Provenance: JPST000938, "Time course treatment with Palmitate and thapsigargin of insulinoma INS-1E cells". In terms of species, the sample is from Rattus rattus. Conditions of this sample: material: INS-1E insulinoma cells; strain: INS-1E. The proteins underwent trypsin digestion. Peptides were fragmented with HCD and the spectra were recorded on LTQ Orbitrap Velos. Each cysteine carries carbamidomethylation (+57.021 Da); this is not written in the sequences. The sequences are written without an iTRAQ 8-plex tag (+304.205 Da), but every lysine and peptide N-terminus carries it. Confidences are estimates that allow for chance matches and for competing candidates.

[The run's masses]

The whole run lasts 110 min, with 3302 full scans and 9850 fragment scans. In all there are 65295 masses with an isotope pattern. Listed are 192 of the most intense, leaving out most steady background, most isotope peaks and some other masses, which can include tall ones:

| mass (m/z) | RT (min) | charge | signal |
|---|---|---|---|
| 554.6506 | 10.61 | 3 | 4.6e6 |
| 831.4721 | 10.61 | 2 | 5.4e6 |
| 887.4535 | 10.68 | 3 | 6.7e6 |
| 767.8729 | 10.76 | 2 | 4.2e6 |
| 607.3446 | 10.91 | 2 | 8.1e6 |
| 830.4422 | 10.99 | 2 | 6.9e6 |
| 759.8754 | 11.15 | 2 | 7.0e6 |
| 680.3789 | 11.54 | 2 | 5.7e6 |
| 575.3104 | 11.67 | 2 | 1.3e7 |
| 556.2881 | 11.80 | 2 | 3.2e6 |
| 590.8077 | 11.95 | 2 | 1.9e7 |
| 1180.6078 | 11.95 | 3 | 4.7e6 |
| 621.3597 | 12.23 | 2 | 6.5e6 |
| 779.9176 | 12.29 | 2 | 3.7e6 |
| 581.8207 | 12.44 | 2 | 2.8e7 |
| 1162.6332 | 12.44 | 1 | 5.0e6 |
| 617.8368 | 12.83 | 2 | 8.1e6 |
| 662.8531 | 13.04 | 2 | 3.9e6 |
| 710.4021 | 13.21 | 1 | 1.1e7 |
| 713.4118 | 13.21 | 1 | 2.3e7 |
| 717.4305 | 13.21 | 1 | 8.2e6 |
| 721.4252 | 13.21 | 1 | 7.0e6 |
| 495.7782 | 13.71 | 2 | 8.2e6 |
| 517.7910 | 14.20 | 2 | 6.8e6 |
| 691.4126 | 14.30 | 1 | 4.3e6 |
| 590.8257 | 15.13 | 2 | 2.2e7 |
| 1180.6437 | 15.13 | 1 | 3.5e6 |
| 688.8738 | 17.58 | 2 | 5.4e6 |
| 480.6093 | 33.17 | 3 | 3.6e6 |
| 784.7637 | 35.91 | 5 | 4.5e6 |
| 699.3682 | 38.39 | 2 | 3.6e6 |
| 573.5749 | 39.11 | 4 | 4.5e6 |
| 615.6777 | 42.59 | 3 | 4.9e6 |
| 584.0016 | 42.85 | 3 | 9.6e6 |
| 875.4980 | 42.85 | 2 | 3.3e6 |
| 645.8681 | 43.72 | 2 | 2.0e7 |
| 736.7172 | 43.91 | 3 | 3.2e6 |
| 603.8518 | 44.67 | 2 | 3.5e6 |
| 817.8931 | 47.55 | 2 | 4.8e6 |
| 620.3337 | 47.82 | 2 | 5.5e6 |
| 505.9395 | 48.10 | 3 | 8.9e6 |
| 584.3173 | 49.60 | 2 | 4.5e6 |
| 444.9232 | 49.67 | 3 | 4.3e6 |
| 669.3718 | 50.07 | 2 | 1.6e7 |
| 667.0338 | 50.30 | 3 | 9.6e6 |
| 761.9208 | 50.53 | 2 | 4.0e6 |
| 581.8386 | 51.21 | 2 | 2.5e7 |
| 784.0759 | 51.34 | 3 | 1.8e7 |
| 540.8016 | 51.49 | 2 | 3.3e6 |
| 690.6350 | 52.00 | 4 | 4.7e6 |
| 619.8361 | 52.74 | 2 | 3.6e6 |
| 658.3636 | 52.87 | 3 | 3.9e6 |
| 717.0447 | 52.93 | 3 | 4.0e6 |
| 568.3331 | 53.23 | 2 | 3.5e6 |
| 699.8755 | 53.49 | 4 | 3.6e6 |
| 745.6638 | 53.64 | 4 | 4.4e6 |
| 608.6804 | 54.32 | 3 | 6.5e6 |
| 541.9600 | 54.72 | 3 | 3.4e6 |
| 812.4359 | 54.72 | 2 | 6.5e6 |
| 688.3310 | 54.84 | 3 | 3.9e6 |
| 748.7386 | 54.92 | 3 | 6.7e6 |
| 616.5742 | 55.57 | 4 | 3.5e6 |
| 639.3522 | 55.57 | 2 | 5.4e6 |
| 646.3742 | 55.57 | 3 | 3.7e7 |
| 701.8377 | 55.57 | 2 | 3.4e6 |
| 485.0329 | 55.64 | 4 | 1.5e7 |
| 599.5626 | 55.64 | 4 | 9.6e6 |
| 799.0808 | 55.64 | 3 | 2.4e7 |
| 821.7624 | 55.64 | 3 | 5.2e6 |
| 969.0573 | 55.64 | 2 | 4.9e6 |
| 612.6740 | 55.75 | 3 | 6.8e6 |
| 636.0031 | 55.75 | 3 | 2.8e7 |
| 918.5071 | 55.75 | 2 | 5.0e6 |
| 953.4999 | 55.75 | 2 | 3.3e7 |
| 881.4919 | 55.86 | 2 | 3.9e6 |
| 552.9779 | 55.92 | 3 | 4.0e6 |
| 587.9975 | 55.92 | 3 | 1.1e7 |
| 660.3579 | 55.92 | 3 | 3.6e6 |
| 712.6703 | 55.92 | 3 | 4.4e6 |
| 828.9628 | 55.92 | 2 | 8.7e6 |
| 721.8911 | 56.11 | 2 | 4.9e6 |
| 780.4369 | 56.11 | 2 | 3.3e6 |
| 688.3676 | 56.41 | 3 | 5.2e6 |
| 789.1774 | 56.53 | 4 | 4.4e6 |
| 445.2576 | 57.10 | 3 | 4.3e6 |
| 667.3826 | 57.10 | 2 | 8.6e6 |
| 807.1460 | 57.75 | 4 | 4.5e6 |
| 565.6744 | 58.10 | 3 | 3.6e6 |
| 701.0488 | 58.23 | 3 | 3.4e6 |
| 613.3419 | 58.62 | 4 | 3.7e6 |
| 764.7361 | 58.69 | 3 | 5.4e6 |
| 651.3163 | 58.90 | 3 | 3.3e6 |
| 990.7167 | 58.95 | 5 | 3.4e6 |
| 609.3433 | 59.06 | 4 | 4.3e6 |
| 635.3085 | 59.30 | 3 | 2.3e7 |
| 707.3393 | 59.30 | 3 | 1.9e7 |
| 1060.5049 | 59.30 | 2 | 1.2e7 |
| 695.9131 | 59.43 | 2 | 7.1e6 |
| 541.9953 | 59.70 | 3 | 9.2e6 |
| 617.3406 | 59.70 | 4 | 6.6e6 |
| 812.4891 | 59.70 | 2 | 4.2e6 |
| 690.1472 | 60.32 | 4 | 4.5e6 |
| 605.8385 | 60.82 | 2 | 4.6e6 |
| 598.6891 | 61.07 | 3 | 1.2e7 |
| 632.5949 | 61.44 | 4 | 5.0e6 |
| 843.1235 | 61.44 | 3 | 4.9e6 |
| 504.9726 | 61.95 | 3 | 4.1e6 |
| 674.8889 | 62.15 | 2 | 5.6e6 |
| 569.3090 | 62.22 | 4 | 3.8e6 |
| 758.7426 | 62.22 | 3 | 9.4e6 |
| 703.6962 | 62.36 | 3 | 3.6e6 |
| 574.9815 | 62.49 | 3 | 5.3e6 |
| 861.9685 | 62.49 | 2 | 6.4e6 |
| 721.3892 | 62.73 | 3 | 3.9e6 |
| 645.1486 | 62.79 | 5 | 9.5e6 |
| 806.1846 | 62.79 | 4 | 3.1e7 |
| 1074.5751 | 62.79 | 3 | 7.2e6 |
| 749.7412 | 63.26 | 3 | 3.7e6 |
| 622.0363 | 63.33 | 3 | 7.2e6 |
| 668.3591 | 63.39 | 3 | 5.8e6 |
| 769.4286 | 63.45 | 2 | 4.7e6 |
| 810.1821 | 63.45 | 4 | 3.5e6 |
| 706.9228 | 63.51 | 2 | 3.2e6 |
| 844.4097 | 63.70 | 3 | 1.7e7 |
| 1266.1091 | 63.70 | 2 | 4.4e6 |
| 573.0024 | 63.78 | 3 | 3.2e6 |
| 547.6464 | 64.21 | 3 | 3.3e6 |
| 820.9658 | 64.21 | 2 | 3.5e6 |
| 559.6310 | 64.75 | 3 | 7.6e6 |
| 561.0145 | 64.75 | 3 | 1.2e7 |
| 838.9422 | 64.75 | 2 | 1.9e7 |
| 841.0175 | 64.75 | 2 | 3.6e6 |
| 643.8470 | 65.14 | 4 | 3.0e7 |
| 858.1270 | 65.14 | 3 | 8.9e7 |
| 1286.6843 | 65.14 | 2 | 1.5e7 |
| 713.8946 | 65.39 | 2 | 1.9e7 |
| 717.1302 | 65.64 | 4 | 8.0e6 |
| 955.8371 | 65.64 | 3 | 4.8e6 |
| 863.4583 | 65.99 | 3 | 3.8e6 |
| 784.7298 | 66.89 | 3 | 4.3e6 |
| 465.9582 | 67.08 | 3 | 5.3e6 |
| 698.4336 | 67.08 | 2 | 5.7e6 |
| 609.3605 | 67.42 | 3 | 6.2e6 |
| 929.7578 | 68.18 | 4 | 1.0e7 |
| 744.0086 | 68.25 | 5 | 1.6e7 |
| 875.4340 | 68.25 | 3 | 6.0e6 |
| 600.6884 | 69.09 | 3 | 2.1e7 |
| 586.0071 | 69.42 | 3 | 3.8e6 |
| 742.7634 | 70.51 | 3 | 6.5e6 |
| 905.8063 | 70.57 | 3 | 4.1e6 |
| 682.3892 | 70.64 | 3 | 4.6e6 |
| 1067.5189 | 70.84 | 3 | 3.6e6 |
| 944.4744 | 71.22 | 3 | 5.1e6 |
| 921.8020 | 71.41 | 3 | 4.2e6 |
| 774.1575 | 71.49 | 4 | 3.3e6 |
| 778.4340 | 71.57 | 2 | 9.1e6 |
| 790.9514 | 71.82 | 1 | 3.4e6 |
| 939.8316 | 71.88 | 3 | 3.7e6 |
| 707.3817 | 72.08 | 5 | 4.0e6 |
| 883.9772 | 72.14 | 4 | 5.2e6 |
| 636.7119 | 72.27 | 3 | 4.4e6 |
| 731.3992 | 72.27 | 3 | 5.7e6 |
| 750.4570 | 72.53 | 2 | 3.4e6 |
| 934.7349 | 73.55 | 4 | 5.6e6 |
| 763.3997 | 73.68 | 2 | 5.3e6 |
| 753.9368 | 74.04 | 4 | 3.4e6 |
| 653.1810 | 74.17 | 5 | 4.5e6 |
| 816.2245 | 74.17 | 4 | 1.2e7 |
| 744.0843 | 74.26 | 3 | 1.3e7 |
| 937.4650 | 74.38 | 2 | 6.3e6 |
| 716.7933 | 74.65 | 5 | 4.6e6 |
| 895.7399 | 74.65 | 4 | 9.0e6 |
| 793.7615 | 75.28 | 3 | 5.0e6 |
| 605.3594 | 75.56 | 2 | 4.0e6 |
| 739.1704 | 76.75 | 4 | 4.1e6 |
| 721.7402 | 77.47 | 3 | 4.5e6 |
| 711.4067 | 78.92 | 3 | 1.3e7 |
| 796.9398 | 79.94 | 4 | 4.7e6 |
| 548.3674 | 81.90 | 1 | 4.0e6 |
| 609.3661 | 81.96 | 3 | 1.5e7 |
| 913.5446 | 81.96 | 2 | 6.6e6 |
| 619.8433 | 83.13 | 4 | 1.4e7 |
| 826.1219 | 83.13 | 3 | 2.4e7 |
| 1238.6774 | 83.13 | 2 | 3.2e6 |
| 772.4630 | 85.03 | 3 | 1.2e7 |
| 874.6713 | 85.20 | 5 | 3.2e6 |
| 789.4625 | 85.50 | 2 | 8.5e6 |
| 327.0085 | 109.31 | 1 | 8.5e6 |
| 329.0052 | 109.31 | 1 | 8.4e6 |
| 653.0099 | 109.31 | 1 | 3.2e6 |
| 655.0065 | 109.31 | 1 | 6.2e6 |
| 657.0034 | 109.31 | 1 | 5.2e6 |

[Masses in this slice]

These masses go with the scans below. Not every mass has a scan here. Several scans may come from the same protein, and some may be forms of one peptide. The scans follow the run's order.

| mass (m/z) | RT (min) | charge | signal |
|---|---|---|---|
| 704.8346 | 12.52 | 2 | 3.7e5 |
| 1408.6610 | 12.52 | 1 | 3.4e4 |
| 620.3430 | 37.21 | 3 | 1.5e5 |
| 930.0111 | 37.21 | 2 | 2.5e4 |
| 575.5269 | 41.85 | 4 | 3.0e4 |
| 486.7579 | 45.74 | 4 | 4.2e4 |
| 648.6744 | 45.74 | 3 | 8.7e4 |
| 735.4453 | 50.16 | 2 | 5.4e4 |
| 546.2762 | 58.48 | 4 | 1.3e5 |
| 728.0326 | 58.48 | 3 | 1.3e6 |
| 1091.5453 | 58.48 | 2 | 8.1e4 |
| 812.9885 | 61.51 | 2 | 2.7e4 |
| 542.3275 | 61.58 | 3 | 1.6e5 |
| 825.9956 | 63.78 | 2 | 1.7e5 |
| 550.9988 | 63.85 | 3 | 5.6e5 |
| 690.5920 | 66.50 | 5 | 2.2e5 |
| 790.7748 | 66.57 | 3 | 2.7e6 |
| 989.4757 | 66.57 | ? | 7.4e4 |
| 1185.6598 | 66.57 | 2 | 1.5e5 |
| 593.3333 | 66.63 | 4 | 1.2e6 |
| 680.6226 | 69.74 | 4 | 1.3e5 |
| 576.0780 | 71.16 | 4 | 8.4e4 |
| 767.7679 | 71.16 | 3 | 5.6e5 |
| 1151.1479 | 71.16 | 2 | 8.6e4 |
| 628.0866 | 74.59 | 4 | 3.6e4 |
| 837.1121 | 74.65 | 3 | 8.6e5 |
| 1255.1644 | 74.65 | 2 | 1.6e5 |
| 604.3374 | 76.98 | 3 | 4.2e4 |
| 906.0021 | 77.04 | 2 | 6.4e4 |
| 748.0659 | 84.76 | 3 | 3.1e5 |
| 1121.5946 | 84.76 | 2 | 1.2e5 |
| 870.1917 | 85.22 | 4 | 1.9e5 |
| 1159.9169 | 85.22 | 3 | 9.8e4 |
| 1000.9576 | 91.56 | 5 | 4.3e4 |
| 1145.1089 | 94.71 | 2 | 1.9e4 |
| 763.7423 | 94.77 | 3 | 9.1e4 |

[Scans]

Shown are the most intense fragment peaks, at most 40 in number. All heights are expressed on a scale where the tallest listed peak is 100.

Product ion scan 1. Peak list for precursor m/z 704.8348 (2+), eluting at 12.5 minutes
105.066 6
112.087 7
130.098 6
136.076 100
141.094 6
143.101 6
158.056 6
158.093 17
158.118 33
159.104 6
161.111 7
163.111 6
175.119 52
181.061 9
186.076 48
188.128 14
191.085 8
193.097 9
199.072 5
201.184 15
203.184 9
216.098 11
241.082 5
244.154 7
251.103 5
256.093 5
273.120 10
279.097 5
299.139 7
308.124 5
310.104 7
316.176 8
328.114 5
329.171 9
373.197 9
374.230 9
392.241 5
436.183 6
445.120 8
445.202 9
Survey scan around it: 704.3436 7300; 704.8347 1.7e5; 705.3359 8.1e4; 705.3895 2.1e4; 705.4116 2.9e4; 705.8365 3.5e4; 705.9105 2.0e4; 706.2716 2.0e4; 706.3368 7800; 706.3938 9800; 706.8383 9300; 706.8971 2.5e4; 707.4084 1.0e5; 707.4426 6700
Assignments: immonium R-NH3 = 112.087, immonium Y = 136.076, y1-NH3 = 158.093, y1 = 175.119, y2-NH3 = 273.120, int(SGY) = 308.124, b1 = 392.241, y3-NH3 = 436.183, y7^2 = 445.202
First choice: SQESGYYDR, probability 90%
Source protein: Matrin-3 (Matr3, P43244, Rattus norvegicus)

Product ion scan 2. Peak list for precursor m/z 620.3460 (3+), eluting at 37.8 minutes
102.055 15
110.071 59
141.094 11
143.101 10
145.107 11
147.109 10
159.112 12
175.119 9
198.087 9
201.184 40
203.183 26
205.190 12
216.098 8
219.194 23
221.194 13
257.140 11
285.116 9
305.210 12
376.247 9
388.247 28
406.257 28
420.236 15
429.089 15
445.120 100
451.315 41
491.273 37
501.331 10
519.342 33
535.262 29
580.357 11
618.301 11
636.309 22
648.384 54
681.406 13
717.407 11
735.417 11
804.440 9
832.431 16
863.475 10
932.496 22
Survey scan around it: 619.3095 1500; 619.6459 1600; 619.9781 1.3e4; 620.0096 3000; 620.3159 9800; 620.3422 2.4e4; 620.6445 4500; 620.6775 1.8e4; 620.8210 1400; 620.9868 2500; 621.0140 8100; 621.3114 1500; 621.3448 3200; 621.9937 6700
Assignments: immonium E = 102.055, intact tag = 305.210, b1 = 406.257, y1 = 451.315, b2-H2O = 501.331, b2 = 519.342, y2 = 580.357, b3 = 648.384, y3 = 681.406, b4-H2O = 717.407, b4 = 735.417, b5 = 863.475, b6-H2O = 932.496
First choice: TLESQSVETEK, probability 99%
Source protein: Notchless protein homolog 1 (Nle1, B2GV82, Rattus norvegicus)

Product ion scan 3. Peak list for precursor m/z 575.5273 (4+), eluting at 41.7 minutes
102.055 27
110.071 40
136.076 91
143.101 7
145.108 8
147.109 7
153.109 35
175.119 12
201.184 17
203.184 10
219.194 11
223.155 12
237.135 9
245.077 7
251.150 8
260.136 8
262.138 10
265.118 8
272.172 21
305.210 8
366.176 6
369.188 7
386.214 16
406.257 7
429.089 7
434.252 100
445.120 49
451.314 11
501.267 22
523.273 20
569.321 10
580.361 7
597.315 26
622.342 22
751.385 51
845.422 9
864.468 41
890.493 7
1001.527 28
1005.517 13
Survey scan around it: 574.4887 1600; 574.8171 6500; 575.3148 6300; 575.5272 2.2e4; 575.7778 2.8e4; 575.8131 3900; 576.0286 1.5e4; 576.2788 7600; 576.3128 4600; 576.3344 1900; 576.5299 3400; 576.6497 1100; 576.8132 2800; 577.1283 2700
Assignments: immonium E = 102.055, immonium H = 110.071, immonium Y = 136.076, y1 = 175.119, int(HI-CO) = 223.155, int(VH) = 237.135, int(ED) = 245.077, int(HI) = 251.150, y4^2 = 262.138, y2 = 272.172, intact tag = 305.210, int(EVH) = 366.176, y3-NH3 = 369.188, y3 = 386.214, a1 = 406.257, b1 = 434.252, y8^2 = 501.267, y4 = 523.273, a2 = 569.321, b2 = 597.315, y5 = 622.342, y6 = 751.385, y7 = 864.468, y8 = 1001.527
First choice: EYEDNDEVHIEVHNPR, probability 99%
Source protein: Cleavage and polyadenylation specific factor 3 (Cpsf3, A0A8I5ZTR8, Rattus norvegicus)

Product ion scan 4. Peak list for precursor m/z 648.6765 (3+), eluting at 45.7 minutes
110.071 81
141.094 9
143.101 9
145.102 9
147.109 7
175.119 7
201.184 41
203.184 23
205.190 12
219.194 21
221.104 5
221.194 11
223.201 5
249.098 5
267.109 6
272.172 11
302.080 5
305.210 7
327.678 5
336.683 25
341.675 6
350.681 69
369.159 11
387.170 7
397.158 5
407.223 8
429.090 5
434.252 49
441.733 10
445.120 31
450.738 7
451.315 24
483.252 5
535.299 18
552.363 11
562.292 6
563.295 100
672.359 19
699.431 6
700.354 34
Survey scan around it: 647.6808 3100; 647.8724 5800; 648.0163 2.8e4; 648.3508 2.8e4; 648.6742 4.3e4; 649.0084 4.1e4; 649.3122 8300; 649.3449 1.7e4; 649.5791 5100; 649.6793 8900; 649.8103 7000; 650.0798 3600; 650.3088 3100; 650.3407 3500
Assignments: immonium H = 110.071, int(EH-H2O) = 249.098, int(EH) = 267.109, intact tag = 305.210, b3-H2O^2 = 341.675, b3^2 = 350.681, b4^2 = 407.223, b1 = 434.252, b5-H2O^2 = 441.733, b5^2 = 450.738, y1 = 451.315, a2 = 535.299, y2 = 552.363, b2 = 563.295, a3 = 672.359, y3 = 699.431, b3 = 700.354
First choice: EEHLSTEDFTK, probability 99%
Source protein: Villin-1 (Vil1, A6JVU7, Rattus norvegicus)

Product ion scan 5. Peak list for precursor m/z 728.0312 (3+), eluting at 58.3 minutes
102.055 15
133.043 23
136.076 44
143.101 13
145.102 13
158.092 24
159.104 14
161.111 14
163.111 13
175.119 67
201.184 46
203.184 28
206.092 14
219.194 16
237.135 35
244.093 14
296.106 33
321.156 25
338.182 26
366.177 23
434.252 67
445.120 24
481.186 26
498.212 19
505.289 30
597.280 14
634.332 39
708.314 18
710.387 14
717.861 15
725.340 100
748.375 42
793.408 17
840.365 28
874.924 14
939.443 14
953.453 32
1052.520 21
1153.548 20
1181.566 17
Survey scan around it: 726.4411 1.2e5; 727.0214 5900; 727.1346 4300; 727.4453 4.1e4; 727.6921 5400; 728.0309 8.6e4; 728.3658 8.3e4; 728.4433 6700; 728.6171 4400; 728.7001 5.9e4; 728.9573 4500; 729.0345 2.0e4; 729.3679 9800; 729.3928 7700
Assignments: immonium E = 102.055, immonium C(cam) = 133.043, immonium Y = 136.076, y1-NH3 = 158.092, y1 = 175.119, int(EN) = 244.093, y2-NH3 = 321.156, y2 = 338.182, b1 = 434.252, y3-NH3 = 481.186, y3 = 498.212, b2 = 505.289, y4 = 597.280, b3 = 634.332, y5-NH3 = 708.314, int(PREVLD) = 710.387, y11^2 = 717.861, y5 = 725.340, b4 = 748.375, b11^2 = 793.408, y6 = 840.365, y14^2 = 874.924, y7 = 953.453, y8 = 1052.520, y9 = 1181.566
First choice: EAENPREVLDQVCYR, probability 99%
Source protein: Splicing factor 3A subunit 1 (Sf3a1, D3ZQM0, Rattus norvegicus)

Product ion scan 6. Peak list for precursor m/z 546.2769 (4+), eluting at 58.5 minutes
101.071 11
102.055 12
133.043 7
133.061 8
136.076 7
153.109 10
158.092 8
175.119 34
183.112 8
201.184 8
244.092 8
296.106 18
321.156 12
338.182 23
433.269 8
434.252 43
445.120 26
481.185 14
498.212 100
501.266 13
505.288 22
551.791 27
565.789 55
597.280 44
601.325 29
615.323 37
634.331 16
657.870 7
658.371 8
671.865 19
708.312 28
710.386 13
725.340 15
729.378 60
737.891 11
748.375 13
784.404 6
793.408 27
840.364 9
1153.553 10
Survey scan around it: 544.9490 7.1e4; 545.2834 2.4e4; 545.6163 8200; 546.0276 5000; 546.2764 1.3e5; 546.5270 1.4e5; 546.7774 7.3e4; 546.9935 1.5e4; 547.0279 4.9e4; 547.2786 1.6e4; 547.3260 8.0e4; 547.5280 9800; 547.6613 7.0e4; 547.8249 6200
Same neutral mass as scan 5, in a different charge state and at about the same time. The peaks in common include that scan's b4, b11^2, y1, y2, y3, y4, y5 and y6.
Assignments: immonium Q = 101.071, immonium E = 102.055, immonium C(cam) = 133.043, immonium Y = 136.076, y1-NH3 = 158.092, y1 = 175.119, int(EN) = 244.092, y2-NH3 = 321.156, y2 = 338.182, b1 = 434.252, y3-NH3 = 481.185, y3 = 498.212, b6^2 = 501.266, b2 = 505.288, b7^2 = 565.789, y4 = 597.280, b8^2 = 615.323, b3 = 634.331, b9^2 = 671.865, y5-NH3 = 708.312, int(PREVLD) = 710.386, y5 = 725.340, b10^2 = 729.378, b4 = 748.375, b11-H2O^2 = 784.404, b11^2 = 793.408, y6 = 840.364
First choice: EAENPREVLDQVCYR, probability 99%
Source protein: Splicing factor 3A subunit 1 (Sf3a1, D3ZQM0, Rattus norvegicus)

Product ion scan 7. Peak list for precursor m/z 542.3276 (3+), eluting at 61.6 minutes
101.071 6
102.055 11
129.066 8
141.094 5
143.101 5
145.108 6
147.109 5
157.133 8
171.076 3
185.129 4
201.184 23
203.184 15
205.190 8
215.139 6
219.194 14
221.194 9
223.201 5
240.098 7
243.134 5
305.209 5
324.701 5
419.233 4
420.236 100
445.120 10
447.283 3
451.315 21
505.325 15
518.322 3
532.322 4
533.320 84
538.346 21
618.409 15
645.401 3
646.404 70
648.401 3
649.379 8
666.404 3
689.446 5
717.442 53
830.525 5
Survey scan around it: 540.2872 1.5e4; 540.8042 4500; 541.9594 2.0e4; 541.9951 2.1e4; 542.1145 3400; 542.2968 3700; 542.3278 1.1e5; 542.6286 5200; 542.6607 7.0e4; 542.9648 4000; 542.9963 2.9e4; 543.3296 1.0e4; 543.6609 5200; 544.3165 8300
Assignments: immonium Q = 101.071, immonium E = 102.055, int(LA-CO) = 157.133, int(LA) = 185.129, int(LE-CO) = 215.139, int(LE) = 243.134, intact tag = 305.209, y3-H2O^2 = 324.701, b1 = 420.236, y1 = 451.315, a2 = 505.325, b2 = 533.320, y2 = 538.346, a3 = 618.409, b3 = 646.404, y3-H2O = 648.401, y3-NH3 = 649.379, y3 = 666.404, a4 = 689.446, b4 = 717.442, b5 = 830.525
First choice: DLLALEQSK, probability 99%
Source protein: Pyruvate dehydrogenase phosphatase regulatory subunit, mitochondrial (Pdpr, A0A8I5ZQQ3, Rattus norvegicus)

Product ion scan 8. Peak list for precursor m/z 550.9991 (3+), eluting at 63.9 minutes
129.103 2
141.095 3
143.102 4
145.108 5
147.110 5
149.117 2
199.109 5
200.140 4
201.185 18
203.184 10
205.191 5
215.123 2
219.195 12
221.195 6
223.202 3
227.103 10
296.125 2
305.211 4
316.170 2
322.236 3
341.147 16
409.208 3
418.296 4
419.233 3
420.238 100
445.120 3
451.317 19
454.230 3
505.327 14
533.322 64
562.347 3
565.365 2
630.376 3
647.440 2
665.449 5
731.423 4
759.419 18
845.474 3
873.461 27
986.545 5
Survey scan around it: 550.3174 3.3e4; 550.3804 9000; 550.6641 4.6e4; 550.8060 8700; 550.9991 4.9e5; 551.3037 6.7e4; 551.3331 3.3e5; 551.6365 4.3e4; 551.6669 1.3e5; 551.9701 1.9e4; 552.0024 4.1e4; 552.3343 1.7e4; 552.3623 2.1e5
Assignments: int(PE-CO) = 199.109, int(PE) = 227.103, intact tag = 305.211, int(PEN) = 341.147, b1 = 420.238, y1 = 451.317, int(LPEN) = 454.230, a2 = 505.327, b2 = 533.322, b3 = 630.376, y3-H2O = 647.440, y3 = 665.449, a4 = 731.423, b4 = 759.419, a5 = 845.474, b5 = 873.461, b6 = 986.545
First choice: DLPENLLTK, probability 95%
Source protein: RalA-binding protein 1 (Ralbp1, Q62796, Rattus norvegicus)

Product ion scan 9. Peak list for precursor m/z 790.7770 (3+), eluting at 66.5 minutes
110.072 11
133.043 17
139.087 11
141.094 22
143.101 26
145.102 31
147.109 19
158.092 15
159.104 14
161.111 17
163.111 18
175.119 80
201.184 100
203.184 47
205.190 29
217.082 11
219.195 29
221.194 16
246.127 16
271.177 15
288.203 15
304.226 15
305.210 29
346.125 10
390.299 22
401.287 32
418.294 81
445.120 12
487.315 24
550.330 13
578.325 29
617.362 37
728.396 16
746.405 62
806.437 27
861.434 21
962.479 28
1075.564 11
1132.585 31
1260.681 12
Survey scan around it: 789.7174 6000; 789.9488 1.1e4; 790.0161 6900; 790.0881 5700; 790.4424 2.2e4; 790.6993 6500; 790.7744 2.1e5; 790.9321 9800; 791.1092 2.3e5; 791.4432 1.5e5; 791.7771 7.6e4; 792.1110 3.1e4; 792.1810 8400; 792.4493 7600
Assignments: immonium C(cam) = 133.043, y1-NH3 = 158.092, y1 = 175.119, int(TD) = 217.082, y2-NH3 = 271.177, y2 = 288.203, intact tag = 305.210, int(TDE) = 346.125, a1 = 390.299, y3 = 401.287, b1 = 418.294, a2 = 550.330, b2 = 578.325, y5 = 617.362, y6-H2O = 728.396, y6 = 746.405, b4 = 806.437, y7 = 861.434, y8 = 962.479, y9 = 1075.564, y10 = 1132.585
First choice: ICIDKGLTDESEILR, probability 99%
Source protein: HID1 domain containing (Hid1, D4A0C3, Rattus norvegicus)

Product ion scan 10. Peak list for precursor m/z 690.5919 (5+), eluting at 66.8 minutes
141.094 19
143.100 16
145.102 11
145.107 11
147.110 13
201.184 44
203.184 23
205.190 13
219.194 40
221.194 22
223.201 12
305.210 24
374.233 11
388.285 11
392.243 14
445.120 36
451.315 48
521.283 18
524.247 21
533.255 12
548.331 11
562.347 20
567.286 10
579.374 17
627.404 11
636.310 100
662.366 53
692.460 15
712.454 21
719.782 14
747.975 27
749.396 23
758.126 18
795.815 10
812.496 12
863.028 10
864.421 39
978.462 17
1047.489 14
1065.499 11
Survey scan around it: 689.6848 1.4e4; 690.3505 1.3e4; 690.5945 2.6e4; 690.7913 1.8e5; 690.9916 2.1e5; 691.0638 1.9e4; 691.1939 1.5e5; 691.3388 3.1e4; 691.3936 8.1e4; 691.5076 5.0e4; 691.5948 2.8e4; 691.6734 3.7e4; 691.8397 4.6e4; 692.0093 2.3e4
Assignments: no ion series assigned
First choice: not identified

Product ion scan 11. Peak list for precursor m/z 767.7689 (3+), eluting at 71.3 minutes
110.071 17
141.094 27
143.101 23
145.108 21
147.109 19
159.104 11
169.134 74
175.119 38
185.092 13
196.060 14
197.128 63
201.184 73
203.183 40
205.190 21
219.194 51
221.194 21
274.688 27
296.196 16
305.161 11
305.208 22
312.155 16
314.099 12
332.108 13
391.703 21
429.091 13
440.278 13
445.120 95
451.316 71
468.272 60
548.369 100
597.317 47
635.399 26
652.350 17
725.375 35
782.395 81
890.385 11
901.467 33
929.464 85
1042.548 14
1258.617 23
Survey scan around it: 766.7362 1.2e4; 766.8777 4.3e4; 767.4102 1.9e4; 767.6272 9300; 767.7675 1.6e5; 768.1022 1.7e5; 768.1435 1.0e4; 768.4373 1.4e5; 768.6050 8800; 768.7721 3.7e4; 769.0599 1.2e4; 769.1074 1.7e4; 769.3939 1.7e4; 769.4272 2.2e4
Assignments: int(PV-CO) = 169.134, int(SP) = 185.092, int(PV) = 197.128, y2^2 = 274.688, int(PVV) = 296.196, intact tag = 305.208, int(DPV) = 312.155, a1 = 440.278, y1 = 451.316, b1 = 468.272, y2 = 548.369, b2 = 597.317, y3 = 635.399, b3 = 725.375, b4 = 782.395, a5 = 901.467, b5 = 929.464, b6 = 1042.548, b8 = 1258.617
First choice: YEQGFITDPVVLSPK, probability 99%
Source protein: Inosine-5'-monophosphate dehydrogenase 2 (Impdh2, E9PU28, Rattus norvegicus)

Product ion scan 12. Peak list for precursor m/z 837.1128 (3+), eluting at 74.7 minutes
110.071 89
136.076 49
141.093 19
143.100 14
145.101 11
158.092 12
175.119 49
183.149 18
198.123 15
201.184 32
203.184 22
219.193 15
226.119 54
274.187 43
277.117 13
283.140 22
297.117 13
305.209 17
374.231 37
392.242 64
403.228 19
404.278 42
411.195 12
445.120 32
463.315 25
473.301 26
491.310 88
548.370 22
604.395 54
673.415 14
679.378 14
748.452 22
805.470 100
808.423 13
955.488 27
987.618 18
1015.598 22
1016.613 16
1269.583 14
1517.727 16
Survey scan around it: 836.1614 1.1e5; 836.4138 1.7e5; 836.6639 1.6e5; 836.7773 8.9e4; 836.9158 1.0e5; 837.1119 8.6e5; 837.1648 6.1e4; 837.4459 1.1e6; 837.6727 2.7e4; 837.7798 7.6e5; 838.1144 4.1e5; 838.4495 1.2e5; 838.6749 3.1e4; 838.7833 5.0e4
Assignments: immonium Y = 136.076, y1-NH3 = 158.092, y1 = 175.119, int(PQ-CO) = 198.123, int(PQ) = 226.119, y2 = 274.187, int(EF) = 277.117, int(PQG) = 283.140, intact tag = 305.209, b1 = 392.242, y3 = 403.228, int(PQGQ) = 411.195, a2 = 463.315, b2-H2O = 473.301, b2 = 491.310, b3 = 604.395, b4-H2O = 673.415, y5 = 679.378, b5 = 748.452, b6 = 805.470, y6 = 808.423, y7 = 955.488, a8 = 987.618, b8 = 1015.598, b8 isotope = 1016.613, y10 = 1269.583
First choice: SVLSGGPLPQGQEFELYEVR, probability 99%
Source protein: Carbonic anhydrase-related protein (Ca8, Q5PPN4, Rattus norvegicus)

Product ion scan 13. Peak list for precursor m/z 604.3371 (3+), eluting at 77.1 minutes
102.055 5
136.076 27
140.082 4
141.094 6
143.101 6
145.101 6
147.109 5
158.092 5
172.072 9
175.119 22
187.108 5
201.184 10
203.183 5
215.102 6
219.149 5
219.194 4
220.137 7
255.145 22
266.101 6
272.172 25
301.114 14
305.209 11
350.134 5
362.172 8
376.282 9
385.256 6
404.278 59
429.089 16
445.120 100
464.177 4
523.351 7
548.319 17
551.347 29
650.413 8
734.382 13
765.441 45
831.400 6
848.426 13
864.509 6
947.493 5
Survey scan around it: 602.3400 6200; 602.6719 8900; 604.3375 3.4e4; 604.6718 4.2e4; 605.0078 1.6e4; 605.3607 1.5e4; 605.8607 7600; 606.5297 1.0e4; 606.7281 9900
Assignments: immonium E = 102.055, immonium Y = 136.076, y1-NH3 = 158.092, int(NG) = 172.072, y1 = 175.119, int(VD-CO) = 187.108, int(VD) = 215.102, y2-NH3 = 255.145, y2 = 272.172, int(NGE) = 301.114, intact tag = 305.209, int(GEY) = 350.134, int(FVD) = 362.172, a1 = 376.282, y3 = 385.256, b1 = 404.278, int(NGEY) = 464.177, a2 = 523.351, y4 = 548.319, b2 = 551.347, b3 = 650.413, y6 = 734.382, b4 = 765.441, y7-NH3 = 831.400, y7 = 848.426, b5 = 864.509, y8 = 947.493
First choice: VFVDVVNGEYIPR, probability 99%
Source protein: URI1, prefoldin-like chaperone (Uri1, A0ABK0M3M5, Rattus norvegicus)

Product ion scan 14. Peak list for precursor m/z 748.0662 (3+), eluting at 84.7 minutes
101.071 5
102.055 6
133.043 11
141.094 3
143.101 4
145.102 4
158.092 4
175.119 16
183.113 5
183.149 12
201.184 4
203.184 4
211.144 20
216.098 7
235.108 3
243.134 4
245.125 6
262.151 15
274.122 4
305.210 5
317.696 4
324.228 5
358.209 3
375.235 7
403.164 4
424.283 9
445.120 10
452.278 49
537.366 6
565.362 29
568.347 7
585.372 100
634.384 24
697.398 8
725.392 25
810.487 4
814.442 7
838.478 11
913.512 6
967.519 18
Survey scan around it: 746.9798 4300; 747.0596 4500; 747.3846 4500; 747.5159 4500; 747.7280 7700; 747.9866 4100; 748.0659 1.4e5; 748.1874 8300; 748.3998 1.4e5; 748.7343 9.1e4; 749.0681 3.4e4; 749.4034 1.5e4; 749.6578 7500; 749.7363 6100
Assignments: immonium Q = 101.071, immonium E = 102.055, immonium C(cam) = 133.043, y1-NH3 = 158.092, y1 = 175.119, int(PL-CO) = 183.149, int(PL) = 211.144, int(SQ) = 216.098, int(FS) = 235.108, int(LE) = 243.134, y2-NH3 = 245.125, y2 = 262.151, int(LC) = 274.122, intact tag = 305.210, int(PLI) = 324.228, y3-NH3 = 358.209, y3 = 375.235, int(CLE) = 403.164, a1 = 424.283, b1 = 452.278, a2 = 537.366, b2 = 565.362, y5-NH3 = 568.347, y5 = 585.372, a3 = 697.398, b3 = 725.392, a4 = 810.487, y7 = 814.442, b4 = 838.478, y8 = 913.512, b5 = 967.519
First choice: FLCLEFSQVNDPLISR, probability 99%
Source protein: 2-methoxy-6-polyprenyl-1,4-benzoquinol methylase, mitochondrial (Coq5, Q4G064, Rattus norvegicus)

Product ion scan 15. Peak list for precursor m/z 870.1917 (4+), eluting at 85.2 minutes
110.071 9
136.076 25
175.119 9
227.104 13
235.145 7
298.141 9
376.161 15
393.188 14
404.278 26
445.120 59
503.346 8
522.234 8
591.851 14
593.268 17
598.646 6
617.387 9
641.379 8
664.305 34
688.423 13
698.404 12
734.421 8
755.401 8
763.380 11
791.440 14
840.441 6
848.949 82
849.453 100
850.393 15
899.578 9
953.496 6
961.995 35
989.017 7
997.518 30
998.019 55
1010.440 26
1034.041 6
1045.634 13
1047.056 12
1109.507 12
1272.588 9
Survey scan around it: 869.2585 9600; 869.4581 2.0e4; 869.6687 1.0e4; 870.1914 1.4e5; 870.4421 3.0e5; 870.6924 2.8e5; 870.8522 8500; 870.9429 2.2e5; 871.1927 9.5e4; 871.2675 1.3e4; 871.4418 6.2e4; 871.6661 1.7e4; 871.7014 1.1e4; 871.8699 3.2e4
Assignments: immonium H = 110.071, immonium Y = 136.076, y1 = 175.119, int(PE) = 227.104, int(PEA) = 298.141, y2-NH3 = 376.161, y2 = 393.188, b1 = 404.278, b2 = 503.346, y3 = 522.234, b8^2 = 591.851, y4 = 593.268, b3 = 617.387, b9^2 = 641.379, y5 = 664.305, b4 = 688.423, b10^2 = 698.404, y6 = 763.380, b12^2 = 791.440, b13-NH3^2 = 840.441, b13^2 = 848.949, b13^2 isotope = 849.453, y7 = 850.393, b15-NH3^2 = 953.496, b15^2 = 961.995, b16-NH3^2 = 989.017, b16^2 = 997.518, b16^2 isotope = 998.019, y8 = 1010.440, b7 = 1045.634, b17^2 = 1047.056, y9 = 1109.507, y10 = 1272.588
First choice: VVNAPIFHVNADDPEAVIYVCSVAAEW[+31.9898]R, probability 90%
Source protein: 2-oxoglutarate dehydrogenase-like, mitochondrial (Ogdhl, D3ZQD3, Rattus norvegicus)

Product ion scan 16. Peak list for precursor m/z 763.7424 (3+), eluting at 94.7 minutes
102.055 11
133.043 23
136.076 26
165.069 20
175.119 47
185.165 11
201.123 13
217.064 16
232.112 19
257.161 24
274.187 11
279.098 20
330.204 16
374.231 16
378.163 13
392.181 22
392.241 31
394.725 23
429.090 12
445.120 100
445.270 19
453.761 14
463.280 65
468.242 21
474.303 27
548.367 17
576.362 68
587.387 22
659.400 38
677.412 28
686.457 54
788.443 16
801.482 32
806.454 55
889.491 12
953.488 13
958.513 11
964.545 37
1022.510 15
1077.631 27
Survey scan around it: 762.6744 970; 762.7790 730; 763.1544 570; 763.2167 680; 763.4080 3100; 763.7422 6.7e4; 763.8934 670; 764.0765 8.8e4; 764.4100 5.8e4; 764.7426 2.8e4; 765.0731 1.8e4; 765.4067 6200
Assignments: immonium E = 102.055, immonium C(cam) = 133.043, immonium Y = 136.076, y1 = 175.119, int(LS) = 201.123, y2-NH3 = 257.161, y2 = 274.187, int(YD) = 279.098, int(YDV) = 378.163, int(LYD) = 392.181, b1 = 392.241, b2-H2O = 445.270, b2 = 463.280, y4 = 474.303, a3 = 548.367, b3 = 576.362, y5 = 587.387, b4-H2O = 659.400, b4 = 677.412, y6 = 686.457, b5-H2O = 788.443, y7 = 801.482, b5 = 806.454, b6-CH4SO = 889.491, b6 = 953.488, y8 = 964.545, y9 = 1077.631
First choice: SALTEM[+15.9949]CVLYDVLSIVR, probability 99%
Source protein: Mediator of RNA polymerase II transcription subunit 17 (Med17, D4ABU0, Rattus norvegicus)

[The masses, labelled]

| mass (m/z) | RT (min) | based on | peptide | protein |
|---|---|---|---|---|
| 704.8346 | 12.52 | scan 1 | SQESGYYDR | Matr3 |
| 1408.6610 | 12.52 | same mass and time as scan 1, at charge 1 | SQESGYYDR | Matr3 |
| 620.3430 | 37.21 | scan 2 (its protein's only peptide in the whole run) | TLESQSVETEK | Nle1 (rests on one peptide) |
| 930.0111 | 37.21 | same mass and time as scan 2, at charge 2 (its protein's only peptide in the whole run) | TLESQSVETEK | Nle1 (rests on one peptide) |
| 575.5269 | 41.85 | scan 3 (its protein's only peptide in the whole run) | EYEDNDEVHIEVHNPR | Cpsf3 (rests on one peptide) |
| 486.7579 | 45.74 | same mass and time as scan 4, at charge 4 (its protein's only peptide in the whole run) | EEHLSTEDFTK | Vil1 (rests on one peptide) |
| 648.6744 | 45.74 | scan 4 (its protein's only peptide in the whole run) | EEHLSTEDFTK | Vil1 (rests on one peptide) |
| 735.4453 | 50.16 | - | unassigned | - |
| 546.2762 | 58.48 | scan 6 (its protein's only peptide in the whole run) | EAENPREVLDQVCYR | Sf3a1 (rests on one peptide) |
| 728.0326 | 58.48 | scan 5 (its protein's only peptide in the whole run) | EAENPREVLDQVCYR | Sf3a1 (rests on one peptide) |
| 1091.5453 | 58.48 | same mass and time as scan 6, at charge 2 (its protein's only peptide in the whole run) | EAENPREVLDQVCYR | Sf3a1 (rests on one peptide) |
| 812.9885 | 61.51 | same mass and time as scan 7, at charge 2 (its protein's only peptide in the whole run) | DLLALEQSK | Pdpr (rests on one peptide) |
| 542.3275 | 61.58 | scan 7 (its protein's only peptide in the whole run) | DLLALEQSK | Pdpr (rests on one peptide) |
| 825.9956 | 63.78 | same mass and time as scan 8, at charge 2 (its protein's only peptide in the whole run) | DLPENLLTK | Ralbp1 (rests on one peptide) |
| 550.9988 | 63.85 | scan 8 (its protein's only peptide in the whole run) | DLPENLLTK | Ralbp1 (rests on one peptide) |
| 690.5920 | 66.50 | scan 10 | unassigned | - |
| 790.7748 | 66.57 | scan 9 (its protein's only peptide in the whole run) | ICIDKGLTDESEILR | Hid1 (rests on one peptide) |
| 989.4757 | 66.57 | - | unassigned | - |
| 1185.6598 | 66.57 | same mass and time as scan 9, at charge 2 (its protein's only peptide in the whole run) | ICIDKGLTDESEILR | Hid1 (rests on one peptide) |
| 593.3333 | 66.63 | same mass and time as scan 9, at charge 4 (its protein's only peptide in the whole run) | ICIDKGLTDESEILR | Hid1 (rests on one peptide) |
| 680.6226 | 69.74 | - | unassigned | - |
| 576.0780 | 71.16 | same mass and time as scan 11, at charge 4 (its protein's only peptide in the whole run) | YEQGFITDPVVLSPK | Impdh2 (rests on one peptide) |
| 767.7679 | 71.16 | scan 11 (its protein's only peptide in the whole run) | YEQGFITDPVVLSPK | Impdh2 (rests on one peptide) |
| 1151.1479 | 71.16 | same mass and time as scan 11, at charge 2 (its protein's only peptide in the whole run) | YEQGFITDPVVLSPK | Impdh2 (rests on one peptide) |
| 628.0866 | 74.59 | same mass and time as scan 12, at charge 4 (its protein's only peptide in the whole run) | SVLSGGPLPQGQEFELYEVR | Ca8 (rests on one peptide) |
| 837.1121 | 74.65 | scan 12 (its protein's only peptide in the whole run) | SVLSGGPLPQGQEFELYEVR | Ca8 (rests on one peptide) |
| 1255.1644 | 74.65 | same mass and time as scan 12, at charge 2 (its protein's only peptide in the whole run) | SVLSGGPLPQGQEFELYEVR | Ca8 (rests on one peptide) |
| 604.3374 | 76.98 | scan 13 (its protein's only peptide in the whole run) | VFVDVVNGEYIPR | Uri1 (rests on one peptide) |
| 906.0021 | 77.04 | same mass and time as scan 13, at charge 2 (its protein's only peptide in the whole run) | VFVDVVNGEYIPR | Uri1 (rests on one peptide) |
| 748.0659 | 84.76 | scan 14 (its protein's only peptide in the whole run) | FLCLEFSQVNDPLISR | Coq5 (rests on one peptide) |
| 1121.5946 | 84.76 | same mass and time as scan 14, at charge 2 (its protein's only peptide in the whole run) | FLCLEFSQVNDPLISR | Coq5 (rests on one peptide) |
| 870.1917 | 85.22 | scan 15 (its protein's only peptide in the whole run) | VVNAPIFHVNADDPEAVIYVCSVAAEW[+31.9898]R | Ogdhl (rests on one peptide) |
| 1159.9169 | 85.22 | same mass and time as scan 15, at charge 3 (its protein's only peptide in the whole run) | VVNAPIFHVNADDPEAVIYVCSVAAEW[+31.9898]R | Ogdhl (rests on one peptide) |
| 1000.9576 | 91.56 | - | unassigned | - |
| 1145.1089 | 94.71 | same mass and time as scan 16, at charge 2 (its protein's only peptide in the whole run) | SALTEM[+15.9949]CVLYDVLSIVR | Med17 (rests on one peptide) |
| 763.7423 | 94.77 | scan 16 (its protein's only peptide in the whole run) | SALTEM[+15.9949]CVLYDVLSIVR | Med17 (rests on one peptide) |